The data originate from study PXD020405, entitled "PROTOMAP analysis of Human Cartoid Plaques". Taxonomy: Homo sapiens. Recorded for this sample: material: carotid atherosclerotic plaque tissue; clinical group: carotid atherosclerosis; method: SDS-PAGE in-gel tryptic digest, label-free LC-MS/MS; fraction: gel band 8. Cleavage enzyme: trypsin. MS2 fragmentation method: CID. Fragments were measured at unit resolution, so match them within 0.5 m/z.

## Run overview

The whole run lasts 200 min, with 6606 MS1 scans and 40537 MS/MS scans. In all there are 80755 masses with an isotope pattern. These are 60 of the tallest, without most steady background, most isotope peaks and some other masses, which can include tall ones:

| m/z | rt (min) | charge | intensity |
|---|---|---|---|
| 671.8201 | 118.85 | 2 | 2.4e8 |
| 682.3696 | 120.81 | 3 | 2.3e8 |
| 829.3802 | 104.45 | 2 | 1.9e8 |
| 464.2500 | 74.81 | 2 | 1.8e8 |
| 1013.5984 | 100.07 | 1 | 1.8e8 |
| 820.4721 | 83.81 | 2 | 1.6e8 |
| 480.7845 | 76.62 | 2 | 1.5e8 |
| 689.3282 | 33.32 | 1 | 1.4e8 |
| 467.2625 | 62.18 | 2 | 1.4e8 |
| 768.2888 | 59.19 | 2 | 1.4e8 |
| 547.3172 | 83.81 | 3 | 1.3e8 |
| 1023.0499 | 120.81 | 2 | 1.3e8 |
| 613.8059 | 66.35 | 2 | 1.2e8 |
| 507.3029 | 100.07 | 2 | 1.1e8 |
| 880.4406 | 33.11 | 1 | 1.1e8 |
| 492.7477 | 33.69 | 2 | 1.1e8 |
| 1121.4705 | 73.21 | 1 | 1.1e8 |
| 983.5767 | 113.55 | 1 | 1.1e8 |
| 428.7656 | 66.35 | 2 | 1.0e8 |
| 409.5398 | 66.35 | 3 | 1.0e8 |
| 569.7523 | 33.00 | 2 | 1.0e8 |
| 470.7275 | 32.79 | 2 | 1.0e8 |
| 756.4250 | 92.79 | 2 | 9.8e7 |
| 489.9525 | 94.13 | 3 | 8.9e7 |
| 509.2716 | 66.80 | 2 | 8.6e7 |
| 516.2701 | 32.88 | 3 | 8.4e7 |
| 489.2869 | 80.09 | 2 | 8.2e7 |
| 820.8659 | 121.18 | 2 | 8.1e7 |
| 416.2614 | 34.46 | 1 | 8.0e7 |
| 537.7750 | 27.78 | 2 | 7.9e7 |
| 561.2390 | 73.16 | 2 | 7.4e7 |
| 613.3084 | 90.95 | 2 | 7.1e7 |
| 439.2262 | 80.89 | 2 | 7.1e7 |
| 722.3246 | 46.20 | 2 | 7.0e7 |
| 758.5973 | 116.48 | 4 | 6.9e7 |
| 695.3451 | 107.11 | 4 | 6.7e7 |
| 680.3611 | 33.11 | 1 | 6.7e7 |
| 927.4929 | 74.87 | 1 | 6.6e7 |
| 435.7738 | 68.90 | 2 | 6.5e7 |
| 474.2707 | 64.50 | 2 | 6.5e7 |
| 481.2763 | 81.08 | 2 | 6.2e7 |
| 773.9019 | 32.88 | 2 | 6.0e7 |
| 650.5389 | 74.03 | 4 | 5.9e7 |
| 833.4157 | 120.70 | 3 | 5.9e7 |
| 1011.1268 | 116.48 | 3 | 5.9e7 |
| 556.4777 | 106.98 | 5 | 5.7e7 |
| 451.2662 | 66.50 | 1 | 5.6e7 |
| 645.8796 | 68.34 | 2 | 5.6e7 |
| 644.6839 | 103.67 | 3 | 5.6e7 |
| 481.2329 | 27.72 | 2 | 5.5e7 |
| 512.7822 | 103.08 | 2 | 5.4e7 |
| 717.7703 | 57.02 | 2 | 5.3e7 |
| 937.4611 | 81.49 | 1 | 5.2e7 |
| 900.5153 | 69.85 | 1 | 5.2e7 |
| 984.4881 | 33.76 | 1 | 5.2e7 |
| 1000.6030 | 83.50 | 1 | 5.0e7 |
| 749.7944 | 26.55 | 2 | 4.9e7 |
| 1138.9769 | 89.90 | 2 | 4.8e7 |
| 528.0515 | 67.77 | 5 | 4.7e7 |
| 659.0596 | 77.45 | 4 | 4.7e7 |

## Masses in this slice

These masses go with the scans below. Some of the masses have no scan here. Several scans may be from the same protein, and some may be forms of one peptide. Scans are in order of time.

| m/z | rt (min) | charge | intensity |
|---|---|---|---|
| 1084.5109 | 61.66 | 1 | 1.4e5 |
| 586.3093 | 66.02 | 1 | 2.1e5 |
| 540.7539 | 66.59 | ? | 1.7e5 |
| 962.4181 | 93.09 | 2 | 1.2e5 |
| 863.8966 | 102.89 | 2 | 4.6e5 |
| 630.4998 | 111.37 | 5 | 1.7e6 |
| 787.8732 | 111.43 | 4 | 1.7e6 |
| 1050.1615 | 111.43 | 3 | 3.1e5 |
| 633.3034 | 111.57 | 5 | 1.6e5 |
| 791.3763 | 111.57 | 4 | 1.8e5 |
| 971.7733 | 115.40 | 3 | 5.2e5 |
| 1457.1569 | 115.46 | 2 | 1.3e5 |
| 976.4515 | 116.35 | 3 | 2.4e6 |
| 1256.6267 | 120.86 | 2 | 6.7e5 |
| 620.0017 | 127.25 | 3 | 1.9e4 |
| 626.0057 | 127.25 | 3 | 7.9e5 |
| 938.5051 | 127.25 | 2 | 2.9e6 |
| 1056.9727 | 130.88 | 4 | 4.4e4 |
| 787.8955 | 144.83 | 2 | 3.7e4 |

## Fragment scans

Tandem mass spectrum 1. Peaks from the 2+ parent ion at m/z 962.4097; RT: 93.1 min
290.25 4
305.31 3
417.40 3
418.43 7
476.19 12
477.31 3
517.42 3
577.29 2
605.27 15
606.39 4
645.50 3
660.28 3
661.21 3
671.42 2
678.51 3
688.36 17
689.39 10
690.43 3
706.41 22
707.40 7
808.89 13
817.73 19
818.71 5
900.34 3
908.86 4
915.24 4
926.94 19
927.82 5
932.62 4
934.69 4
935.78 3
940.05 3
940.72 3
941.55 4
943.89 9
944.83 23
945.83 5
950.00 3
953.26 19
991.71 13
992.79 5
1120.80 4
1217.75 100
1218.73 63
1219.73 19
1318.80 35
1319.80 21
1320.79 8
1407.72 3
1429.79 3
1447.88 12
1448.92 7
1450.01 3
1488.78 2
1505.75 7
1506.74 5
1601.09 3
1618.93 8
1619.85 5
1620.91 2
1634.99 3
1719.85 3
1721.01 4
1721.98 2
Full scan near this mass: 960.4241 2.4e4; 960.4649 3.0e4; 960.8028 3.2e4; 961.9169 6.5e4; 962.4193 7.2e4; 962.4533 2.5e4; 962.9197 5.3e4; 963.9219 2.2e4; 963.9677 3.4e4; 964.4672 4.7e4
Possible identities:
#1 C(cam)EWETPEGC(cam)EQVLTGK as its M+1 isotope	35%
#2 C(cam)EWETPEGC(cam)EQ(deam)VLTGK	30%
#3 other	35%
The extra dalton could be deamidation or an isotope peak.
Protein: C4b-binding protein alpha chain (C4BPA, P04003), if the peptide is right
Matched peaks (first sequence): b2 290.25; y3 305.31; y4 418.43; b3 476.19; b3 13C 477.31; y5 517.42; a4 577.29; b4 605.27; b4 13C 606.39; y6 645.50; a5 678.51; b5-18 688.36; b5 706.41; b5 13C 707.40; y14^2+ 817.73; b7 932.62; y8 934.69; y8 13C 935.78; precursor-18^2+ 953.26; y9 991.71; y9 13C 992.79; y10 1120.80; y11 1217.75; y11 13C 1218.73; y12 1318.80; y12 13C 1319.80; y13-18 1429.79; y13 1447.88; y13 13C 1448.92; b12-17 1488.78; b12 1505.75; b12 13C 1506.74; b13 1618.93; b13 13C 1619.85; b14 1719.85; b14 13C 1721.01

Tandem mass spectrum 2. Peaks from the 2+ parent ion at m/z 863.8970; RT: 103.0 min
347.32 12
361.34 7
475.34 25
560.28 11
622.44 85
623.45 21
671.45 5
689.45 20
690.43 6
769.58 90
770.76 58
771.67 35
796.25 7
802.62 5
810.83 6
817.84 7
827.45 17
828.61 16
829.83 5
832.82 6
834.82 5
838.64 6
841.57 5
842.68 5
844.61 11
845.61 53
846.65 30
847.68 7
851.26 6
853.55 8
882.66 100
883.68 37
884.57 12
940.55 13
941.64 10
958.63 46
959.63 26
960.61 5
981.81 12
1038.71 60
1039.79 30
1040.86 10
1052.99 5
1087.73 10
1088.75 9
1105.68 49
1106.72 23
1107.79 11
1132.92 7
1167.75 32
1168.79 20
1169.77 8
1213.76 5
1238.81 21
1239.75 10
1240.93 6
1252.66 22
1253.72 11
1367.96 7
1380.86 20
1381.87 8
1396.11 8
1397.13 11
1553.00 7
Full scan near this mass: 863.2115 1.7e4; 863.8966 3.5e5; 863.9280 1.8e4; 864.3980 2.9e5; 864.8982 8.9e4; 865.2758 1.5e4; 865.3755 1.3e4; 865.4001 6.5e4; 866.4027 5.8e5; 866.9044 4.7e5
Possible identities:
#1 GE(me)C(cam)QAEGVLFFQGDR	80%
#2 other	20%
Protein: Hemopexin (HPX, P02790), if the peptide is right
Matched peaks: y3 347.32; b3 361.34; y4 475.34; b5 560.28; y5 622.44; y5 13C 623.45; b6-18 671.45; b6 689.45; b6 13C 690.43; y6 769.58; y6 13C 770.76; b8-18 827.45; b8 845.61; b8 13C 846.65; y7 882.66; y7 13C 883.68; b9-18 940.55; b9-18 13C 941.64; b9 958.63; b9 13C 959.63; y8 981.81; y9 1038.71; y9 13C 1039.79; b10-18 1087.73; b10 1105.68; b10 13C 1106.72; y10 1167.75; y10 13C 1168.79; y11 1238.81; y11 13C 1239.75; b11 1252.66; b11 13C 1253.72; b12 1380.86; b12 13C 1381.87; b14 1553.00

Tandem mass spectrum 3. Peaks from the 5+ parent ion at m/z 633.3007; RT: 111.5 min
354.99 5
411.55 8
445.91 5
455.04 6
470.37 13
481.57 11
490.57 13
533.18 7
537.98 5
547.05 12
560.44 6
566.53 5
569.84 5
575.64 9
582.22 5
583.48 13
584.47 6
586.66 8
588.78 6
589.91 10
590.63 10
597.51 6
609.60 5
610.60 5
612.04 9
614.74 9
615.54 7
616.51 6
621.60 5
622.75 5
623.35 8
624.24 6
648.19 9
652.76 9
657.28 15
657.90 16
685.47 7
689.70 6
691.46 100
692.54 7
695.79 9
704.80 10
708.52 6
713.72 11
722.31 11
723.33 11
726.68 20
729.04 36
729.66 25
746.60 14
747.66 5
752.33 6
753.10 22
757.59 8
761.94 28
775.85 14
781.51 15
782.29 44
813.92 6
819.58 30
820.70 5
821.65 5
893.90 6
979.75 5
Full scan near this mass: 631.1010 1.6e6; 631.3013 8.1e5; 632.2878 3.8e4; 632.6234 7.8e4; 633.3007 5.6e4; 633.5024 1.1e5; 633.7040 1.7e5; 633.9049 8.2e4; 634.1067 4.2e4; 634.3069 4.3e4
Possible identities: unknown

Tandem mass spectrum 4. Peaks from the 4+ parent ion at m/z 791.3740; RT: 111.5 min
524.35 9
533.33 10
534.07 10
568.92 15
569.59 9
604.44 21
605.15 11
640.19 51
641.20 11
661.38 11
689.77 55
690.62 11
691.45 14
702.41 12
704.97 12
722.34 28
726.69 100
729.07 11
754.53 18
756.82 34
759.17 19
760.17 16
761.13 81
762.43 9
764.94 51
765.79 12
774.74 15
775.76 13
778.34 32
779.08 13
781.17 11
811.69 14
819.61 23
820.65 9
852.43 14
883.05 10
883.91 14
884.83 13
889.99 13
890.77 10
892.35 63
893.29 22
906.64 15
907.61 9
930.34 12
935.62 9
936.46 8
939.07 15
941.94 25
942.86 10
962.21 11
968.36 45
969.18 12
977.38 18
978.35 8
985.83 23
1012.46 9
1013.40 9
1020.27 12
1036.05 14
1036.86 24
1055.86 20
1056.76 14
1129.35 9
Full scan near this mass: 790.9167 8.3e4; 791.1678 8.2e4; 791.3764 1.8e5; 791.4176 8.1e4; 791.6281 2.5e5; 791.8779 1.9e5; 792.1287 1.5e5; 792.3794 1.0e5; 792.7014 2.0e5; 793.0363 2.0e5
Possible identities:
#1 C(pam)SPHLVLSALTSDNHGATYAFSGTHYWR	65%
#2 other	35%
Protein: Hemopexin (HPX, P02790), if the peptide is right
Matched peaks: y3 524.35; y4 661.38; y5 762.43; b16^2+ or y23^3+ 852.43; y16^2+ 941.94; b19^2+ 1020.27; y18^2+ 1036.05; b21^2+ 1129.35

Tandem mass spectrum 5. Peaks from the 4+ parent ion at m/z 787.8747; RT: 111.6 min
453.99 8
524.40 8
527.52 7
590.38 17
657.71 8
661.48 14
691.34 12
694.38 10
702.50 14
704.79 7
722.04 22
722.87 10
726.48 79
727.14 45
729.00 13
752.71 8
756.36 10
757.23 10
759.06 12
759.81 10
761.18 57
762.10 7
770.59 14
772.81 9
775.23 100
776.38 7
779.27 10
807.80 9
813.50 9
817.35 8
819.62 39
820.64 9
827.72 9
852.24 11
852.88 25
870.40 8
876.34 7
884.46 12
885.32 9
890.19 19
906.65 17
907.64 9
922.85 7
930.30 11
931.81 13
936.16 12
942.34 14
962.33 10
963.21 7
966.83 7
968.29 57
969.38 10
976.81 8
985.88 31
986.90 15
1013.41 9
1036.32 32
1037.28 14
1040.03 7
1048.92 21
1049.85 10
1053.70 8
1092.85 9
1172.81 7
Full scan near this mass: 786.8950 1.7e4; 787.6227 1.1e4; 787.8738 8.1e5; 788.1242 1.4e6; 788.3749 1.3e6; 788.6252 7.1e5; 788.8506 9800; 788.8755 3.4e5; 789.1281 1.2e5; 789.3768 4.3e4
Possible identities:
#1 C(cam)SPHLVLSALTSDNHGATYAFSGTHYWR	99%
Protein: Hemopexin (HPX, P02790)
Matched peaks: y7^2+ 453.99; y3 524.40; y8^2+ 527.52; y15^3+ or b11^2+ 590.38; y17^3+ 657.71; y4 661.48; y18^3+ or b13^2+ 691.34; b6 694.38; y19^3+ 729.00; y20^3+ 752.71; y13^2+ 759.06; b15^2+ 817.35; y6 819.62; y6 13C 820.64; y14^2+ 827.72; y24^3+ 890.19; y7 906.65; y7 13C 907.64; b18-18^2+ 922.85; b18^2+ 931.81; y16^2+ 942.34; y26^3+ 968.29; y17-18^2+ 976.81; y17^2+ 985.88; b19^2+ 1013.41; y18^2+ 1036.32; b20^2+ 1048.92; y8 1053.70; y19^2+ 1092.85

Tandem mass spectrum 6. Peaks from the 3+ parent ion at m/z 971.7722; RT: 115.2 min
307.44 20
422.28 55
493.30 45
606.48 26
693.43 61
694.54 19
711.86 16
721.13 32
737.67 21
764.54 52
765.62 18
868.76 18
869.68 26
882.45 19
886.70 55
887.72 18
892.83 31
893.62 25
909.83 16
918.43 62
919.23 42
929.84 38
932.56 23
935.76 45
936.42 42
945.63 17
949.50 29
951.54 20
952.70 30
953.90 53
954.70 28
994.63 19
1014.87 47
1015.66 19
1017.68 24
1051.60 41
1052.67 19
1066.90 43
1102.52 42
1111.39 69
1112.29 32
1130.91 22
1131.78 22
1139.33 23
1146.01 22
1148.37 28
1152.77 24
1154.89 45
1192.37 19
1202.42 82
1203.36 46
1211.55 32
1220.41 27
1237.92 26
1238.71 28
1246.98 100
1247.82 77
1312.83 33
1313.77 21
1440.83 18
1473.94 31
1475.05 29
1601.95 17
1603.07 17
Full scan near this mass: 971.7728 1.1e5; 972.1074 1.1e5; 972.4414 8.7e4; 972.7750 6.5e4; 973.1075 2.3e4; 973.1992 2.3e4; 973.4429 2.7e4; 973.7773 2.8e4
Possible identities:
#1 AAFGQGSGPIMLDEVQC(cam)TGTEASLADC(cam)K	99%
Protein: Galectin-3-binding protein (LGALS3BP, Q08380)
Matched peaks: y3 422.28; y4 493.30; y5 606.48; y6 693.43; y6 13C 694.54; y13^2+ 721.13; b15^2+ 737.67; y7 764.54; y7 13C 765.62; b10 886.70; b10 13C 887.72; y16^2+ 892.83; b19-18^2+ 951.54; y9 994.63; y18^2+ 1014.87; b11 1017.68; y10 1051.60; y10 13C 1052.67; b22^2+ 1111.39; y21-18^2+ 1139.33; y21^2+ 1148.37; y11 1152.77; b23^2+ 1154.89; b24-18^2+ 1202.42; b24^2+ 1211.55; y23^2+ 1220.41; b25-18^2+ 1237.92; b25^2+ 1246.98; y25^2+ 1312.83; y13 1440.83; b15 1473.94; b15 13C 1475.05; b16 1601.95; b16 13C 1603.07

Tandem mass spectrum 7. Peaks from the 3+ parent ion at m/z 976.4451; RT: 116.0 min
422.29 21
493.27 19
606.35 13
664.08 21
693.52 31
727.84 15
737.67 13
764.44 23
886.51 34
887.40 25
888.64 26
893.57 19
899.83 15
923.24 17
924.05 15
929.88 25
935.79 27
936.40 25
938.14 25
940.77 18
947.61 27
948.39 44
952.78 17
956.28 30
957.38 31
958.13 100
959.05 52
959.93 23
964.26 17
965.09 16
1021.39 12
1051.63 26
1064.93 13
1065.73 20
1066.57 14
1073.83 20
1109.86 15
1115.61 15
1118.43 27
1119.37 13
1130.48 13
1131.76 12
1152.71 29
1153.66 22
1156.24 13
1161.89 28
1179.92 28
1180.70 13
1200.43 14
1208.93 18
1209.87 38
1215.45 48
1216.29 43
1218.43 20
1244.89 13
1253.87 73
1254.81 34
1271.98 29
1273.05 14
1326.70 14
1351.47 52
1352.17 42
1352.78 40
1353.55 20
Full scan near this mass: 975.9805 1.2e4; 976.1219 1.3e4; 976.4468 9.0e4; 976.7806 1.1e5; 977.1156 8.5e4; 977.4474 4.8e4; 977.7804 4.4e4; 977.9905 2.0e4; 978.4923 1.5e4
Possible identities:
#1 AAFGQGSGPIMLDEVQC(pam)TGTEASLADC(cam)K	40%
#2 other	60%
Protein: Galectin-3-binding protein (LGALS3BP, Q08380), if the peptide is right
Matched peaks: y3 422.29; y4 493.27; y5 606.35; y12^2+ 664.08; y6 693.52; b15^2+ 737.67; y7 764.44; b10 886.51; b10 13C 887.40; b17^2+ 888.64; y8 893.57; y16^2+ 899.83; y17^2+ 956.28; y10 1051.63; b21-18^2+ 1073.83; y11 1152.71; y11 13C 1153.66; b23^2+ 1161.89; b24^2+ or y23-18^2+ 1218.43; b25-18^2+ 1244.89; b25^2+ 1253.87; y12 1326.70

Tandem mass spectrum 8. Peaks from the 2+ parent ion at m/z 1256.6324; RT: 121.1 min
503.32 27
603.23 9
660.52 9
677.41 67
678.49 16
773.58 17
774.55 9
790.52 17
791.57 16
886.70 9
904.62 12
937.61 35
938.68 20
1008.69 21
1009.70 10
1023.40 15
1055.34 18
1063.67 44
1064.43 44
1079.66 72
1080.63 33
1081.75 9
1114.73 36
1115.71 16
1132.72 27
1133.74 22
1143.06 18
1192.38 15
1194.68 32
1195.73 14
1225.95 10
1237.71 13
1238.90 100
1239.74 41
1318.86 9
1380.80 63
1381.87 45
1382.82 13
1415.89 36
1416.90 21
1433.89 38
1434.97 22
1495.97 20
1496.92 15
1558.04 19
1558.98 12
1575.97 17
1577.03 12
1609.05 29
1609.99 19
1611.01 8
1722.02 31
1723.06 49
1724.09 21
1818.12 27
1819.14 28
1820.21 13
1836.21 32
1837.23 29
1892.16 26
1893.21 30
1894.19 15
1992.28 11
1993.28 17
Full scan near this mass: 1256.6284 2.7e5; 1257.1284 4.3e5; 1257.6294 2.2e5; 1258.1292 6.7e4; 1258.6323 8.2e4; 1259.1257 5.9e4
Possible identities:
#1 EVGTPHGIILDSVDAAFIC(pam)PGSSR	75%
#2 other	25%
Protein: Hemopexin (HPX, P02790), if the peptide is right
Matched peaks: y5 503.32; y6 677.41; b7 678.49; b8-18 773.58; b8-18 13C 774.55; y7 790.52; b8 791.57; b9-18 886.70; b9 904.62; y8 937.61; y8 13C 938.68; y9 1008.69; y9 13C 1009.70; y20^2+ 1063.67; y10 1079.66; y10 13C 1080.63; b11 1132.72; b11 13C 1133.74; y22^2+ 1143.06; y23^2+ 1192.38; y11 1194.68; y11 13C 1195.73; b13 1318.86; y13 1380.80; y13 13C 1381.87; b14-18 1415.89; b14-18 13C 1416.90; b14 1433.89; b14 13C 1434.97; y14 1495.97; y14 13C 1496.92; b16 1575.97; b16 13C 1577.03; y15 1609.05; y15 13C 1609.99; y16 1722.02; b17 1723.06; b17 13C 1724.09; b18-18 1818.12; b18-18 13C 1819.14; b18 1836.21; b18 13C 1837.23; y18 1892.16; y18 13C 1893.21

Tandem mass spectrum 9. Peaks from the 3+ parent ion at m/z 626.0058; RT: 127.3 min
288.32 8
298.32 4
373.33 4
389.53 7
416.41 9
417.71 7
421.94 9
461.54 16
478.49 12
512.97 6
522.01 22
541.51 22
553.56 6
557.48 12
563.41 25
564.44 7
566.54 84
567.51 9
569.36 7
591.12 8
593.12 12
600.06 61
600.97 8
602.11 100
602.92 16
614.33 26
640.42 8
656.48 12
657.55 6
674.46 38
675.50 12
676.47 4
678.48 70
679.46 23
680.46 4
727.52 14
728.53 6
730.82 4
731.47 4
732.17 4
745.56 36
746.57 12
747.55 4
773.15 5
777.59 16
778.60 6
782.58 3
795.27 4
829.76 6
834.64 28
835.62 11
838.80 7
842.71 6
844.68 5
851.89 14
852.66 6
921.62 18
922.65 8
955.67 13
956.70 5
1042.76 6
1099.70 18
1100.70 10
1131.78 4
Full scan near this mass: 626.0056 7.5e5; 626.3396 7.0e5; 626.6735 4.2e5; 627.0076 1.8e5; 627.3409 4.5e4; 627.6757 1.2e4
Possible identities:
#1 VTLTC(cam)VAPLSGVDFQLR	99%
Protein: Alpha-1B-glycoprotein (A1BG, P04217)
Matched peaks: y2 288.32; y6^2+ 389.53; y3 416.41; b8^2+ 421.94; y8^2+ 461.54; b9^2+ 478.49; b10-18^2+ 512.97; b10^2+ 522.01; b11-18^2+ 541.51; b5-18 or y10-18^2+ 557.48; y4 563.41; y4 13C 564.44; y10^2+ 566.54; b12-18^2+ 591.12; y11-18^2+ 593.12; b12^2+ 600.06; y11^2+ 602.11; b6-18 656.48; b6 674.46; b6 13C 675.50; y5 678.48; y5 13C 679.46; b7-18 727.52; b7-18 13C 728.53; b7 745.56; b7 13C 746.57; y6 777.59; y6 13C 778.60; b15^2+ 795.27; y7 834.64; y7 13C 835.62; y15^2+ 838.80; b16^2+ 851.89; y8 921.62; y8 13C 922.65; b9 955.67; b9 13C 956.70; b10 1042.76; b11 1099.70; b11 13C 1100.70; y10 1131.78

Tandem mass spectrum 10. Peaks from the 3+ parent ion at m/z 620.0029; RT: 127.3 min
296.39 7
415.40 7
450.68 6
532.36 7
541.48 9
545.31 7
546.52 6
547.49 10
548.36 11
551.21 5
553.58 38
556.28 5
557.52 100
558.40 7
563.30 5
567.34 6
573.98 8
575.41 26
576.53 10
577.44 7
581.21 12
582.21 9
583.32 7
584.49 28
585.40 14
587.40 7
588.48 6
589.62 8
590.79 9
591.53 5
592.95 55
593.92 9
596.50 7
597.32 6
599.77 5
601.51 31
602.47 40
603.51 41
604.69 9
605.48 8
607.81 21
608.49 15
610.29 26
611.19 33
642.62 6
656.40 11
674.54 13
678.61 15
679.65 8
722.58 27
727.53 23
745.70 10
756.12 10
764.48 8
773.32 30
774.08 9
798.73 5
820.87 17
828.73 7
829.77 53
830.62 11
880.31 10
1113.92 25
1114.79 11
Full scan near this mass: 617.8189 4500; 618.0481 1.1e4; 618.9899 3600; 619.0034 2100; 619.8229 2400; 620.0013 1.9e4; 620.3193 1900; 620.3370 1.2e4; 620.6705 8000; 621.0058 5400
Against scan 9, this peptide measures about 18.01 Da lighter. Recurring here: scan 9's b6, b7 and y5. Shifted by that mass, divided by the ion's charge: that scan's y10 to 1113.92, y10^2+ to 557.52, y11^2+ to 592.95, y15^2+ to 829.77.
Possible identities:
#1 VTLTC(cam)VAPLS(-h2o)GVDFQLR	80%
#2 other	20%
Protein: Alpha-1B-glycoprotein (A1BG, P04217), if the peptide is right
Matched peaks: b3-18 296.39; b4 415.40; b11^2+ 541.48; a5 547.49; y10^2+ 557.52; b5 575.41; b5 13C 576.53; y11^2+ 592.95; y12^2+ 642.62; b6-18 656.40; b6 674.54; y5 678.61; y5 13C 679.65; b7-18 727.53; b7 745.70; y14^2+ 773.32; y15^2+ 829.77; y16^2+ 880.31; y10 1113.92; y10 13C 1114.79

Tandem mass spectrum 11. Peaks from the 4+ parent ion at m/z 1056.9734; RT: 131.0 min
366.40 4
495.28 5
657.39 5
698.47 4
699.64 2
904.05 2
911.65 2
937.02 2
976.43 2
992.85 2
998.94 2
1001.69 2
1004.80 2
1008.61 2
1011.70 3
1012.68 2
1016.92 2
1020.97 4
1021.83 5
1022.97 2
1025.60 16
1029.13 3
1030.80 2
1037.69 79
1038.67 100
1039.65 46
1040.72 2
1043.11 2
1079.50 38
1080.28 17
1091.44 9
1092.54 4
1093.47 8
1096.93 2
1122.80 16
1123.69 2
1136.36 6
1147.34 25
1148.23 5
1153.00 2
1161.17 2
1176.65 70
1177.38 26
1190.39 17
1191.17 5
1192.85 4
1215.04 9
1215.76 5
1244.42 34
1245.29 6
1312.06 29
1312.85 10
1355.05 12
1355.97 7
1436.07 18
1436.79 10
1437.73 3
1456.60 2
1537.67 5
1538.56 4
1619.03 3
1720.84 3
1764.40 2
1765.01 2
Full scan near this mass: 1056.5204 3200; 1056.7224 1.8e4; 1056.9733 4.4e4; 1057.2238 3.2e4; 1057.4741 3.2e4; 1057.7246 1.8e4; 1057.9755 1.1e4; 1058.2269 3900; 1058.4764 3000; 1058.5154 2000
Possible identities: unknown

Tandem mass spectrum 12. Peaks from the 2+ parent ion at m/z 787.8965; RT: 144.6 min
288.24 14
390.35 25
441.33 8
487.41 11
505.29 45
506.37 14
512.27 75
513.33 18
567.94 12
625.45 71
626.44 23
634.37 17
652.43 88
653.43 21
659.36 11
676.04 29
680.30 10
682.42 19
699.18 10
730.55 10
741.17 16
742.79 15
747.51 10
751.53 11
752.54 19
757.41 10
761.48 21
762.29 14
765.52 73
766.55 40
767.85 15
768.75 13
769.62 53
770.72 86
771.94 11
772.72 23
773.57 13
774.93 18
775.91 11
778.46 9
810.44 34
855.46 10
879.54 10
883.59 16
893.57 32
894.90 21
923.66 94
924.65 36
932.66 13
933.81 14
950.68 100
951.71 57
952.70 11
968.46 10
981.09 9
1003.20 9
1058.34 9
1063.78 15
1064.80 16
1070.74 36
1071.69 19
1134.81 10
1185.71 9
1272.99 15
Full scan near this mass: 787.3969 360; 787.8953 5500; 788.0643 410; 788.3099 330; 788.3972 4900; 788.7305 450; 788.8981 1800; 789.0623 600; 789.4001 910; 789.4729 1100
Possible identities:
#1 E(-h2o)LSEALGQIFDSQR	55%
#2 ELS(-h2o)EALGQIFDSQR	20%
#3 ELSE(-h2o)ALGQIFDSQR	15%
Too few site-determining ions to place the modification firmly.
Protein: Galectin-3-binding protein (LGALS3BP, Q08380)
Matched peaks (first sequence): y3 390.35; b4 441.33; y4 505.29; y4 13C 506.37; b5 512.27; b5 13C 513.33; y10^2+ 567.94; b6 625.45; b6 13C 626.44; y5-18 634.37; y5 652.43; y5 13C 653.43; y12^2+ 676.04; b7 682.42; y6-18 747.51; y6 765.52; y6 13C 766.55; b8 810.44; y7 893.57; b9 923.66; b9 13C 924.65; y8 950.68; y8 13C 951.71; y9 1063.78; b10 1070.74; b10 13C 1071.69; y10 1134.81; b11 1185.71

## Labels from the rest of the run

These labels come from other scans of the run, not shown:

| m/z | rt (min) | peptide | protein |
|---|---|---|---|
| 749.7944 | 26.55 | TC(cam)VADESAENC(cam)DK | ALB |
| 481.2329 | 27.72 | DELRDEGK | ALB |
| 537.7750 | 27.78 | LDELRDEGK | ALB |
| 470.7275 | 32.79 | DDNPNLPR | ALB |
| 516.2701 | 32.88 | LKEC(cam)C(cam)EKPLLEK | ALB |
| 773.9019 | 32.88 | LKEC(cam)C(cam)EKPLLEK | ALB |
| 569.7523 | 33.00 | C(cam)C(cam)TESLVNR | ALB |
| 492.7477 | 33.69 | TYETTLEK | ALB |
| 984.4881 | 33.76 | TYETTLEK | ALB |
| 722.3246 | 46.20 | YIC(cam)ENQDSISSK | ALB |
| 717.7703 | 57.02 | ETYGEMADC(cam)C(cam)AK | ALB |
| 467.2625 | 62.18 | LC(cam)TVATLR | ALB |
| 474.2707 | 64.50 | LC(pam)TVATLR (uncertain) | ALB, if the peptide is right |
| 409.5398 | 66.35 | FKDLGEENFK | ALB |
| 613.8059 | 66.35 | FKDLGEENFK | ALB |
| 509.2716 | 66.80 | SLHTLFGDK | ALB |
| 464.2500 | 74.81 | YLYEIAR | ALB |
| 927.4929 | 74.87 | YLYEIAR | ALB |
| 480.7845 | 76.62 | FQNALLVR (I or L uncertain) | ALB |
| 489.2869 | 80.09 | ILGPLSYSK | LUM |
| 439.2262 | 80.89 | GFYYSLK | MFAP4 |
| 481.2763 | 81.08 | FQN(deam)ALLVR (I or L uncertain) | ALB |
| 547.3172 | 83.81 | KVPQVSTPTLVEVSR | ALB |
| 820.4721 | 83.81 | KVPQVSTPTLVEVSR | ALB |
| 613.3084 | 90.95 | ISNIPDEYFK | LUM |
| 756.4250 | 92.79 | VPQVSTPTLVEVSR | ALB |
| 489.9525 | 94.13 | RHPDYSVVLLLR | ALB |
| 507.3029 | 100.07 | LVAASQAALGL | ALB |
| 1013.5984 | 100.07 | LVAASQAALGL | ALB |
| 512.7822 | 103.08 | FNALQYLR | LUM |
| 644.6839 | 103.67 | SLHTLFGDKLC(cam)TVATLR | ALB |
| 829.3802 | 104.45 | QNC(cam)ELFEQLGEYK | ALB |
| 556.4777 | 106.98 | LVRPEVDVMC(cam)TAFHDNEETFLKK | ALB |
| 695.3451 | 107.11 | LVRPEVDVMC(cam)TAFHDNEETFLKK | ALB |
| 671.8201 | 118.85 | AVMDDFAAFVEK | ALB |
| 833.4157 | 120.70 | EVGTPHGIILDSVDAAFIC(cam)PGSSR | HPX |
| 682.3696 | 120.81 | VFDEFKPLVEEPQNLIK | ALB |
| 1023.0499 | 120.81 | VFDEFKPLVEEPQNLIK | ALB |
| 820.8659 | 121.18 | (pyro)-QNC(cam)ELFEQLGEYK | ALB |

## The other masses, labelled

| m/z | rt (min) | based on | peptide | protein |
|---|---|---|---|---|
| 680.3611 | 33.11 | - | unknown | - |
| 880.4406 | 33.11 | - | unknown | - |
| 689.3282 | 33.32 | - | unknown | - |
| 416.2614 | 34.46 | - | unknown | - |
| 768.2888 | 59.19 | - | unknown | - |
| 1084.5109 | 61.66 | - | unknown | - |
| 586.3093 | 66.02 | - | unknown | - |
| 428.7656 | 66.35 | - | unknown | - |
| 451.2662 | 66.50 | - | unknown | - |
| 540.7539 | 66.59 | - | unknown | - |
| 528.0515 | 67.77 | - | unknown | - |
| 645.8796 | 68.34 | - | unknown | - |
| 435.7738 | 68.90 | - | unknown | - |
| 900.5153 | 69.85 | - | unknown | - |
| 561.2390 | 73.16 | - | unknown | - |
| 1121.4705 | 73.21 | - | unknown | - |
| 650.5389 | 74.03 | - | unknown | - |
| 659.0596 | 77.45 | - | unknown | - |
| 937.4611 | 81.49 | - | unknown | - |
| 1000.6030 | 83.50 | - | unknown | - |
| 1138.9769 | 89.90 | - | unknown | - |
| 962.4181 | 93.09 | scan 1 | C(cam)EWETPEGC(cam)EQVLTGK as its M+1 isotope (only a guess) | C4BPA, if the peptide is right |
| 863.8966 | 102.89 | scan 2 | GE(me)C(cam)QAEGVLFFQGDR (uncertain) | HPX, if the peptide is right |
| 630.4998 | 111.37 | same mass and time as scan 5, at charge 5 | C(cam)SPHLVLSALTSDNHGATYAFSGTHYWR | HPX |
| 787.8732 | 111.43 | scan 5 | C(cam)SPHLVLSALTSDNHGATYAFSGTHYWR | HPX |
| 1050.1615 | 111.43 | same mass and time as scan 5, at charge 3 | C(cam)SPHLVLSALTSDNHGATYAFSGTHYWR | HPX |
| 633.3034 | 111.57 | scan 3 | unknown | - |
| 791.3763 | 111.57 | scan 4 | C(pam)SPHLVLSALTSDNHGATYAFSGTHYWR (uncertain) | HPX, if the peptide is right |
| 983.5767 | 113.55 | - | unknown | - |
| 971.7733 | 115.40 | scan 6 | AAFGQGSGPIMLDEVQC(cam)TGTEASLADC(cam)K | LGALS3BP |
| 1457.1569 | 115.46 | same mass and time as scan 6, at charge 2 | AAFGQGSGPIMLDEVQC(cam)TGTEASLADC(cam)K | LGALS3BP |
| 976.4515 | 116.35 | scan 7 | AAFGQGSGPIMLDEVQC(pam)TGTEASLADC(cam)K (only a guess) | LGALS3BP, if the peptide is right |
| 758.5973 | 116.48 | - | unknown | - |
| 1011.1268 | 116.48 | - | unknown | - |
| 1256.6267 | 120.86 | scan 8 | EVGTPHGIILDSVDAAFIC(pam)PGSSR (uncertain) | HPX, if the peptide is right |
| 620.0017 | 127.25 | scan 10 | VTLTC(cam)VAPLS(-h2o)GVDFQLR (uncertain) | A1BG, if the peptide is right |
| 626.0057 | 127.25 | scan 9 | VTLTC(cam)VAPLSGVDFQLR | A1BG |
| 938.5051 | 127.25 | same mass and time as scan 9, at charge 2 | VTLTC(cam)VAPLSGVDFQLR | A1BG |
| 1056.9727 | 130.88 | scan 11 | unknown | - |
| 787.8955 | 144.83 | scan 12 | E(-h2o)LSEALGQIFDSQR (site uncertain) | LGALS3BP |

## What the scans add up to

- Scans 6 and 12: 2 peptides of Galectin-3-binding protein (LGALS3BP, Q08380). These scans cover residues 77-104 and 138-151 of its 585 residues. Scan 7 may belong here too.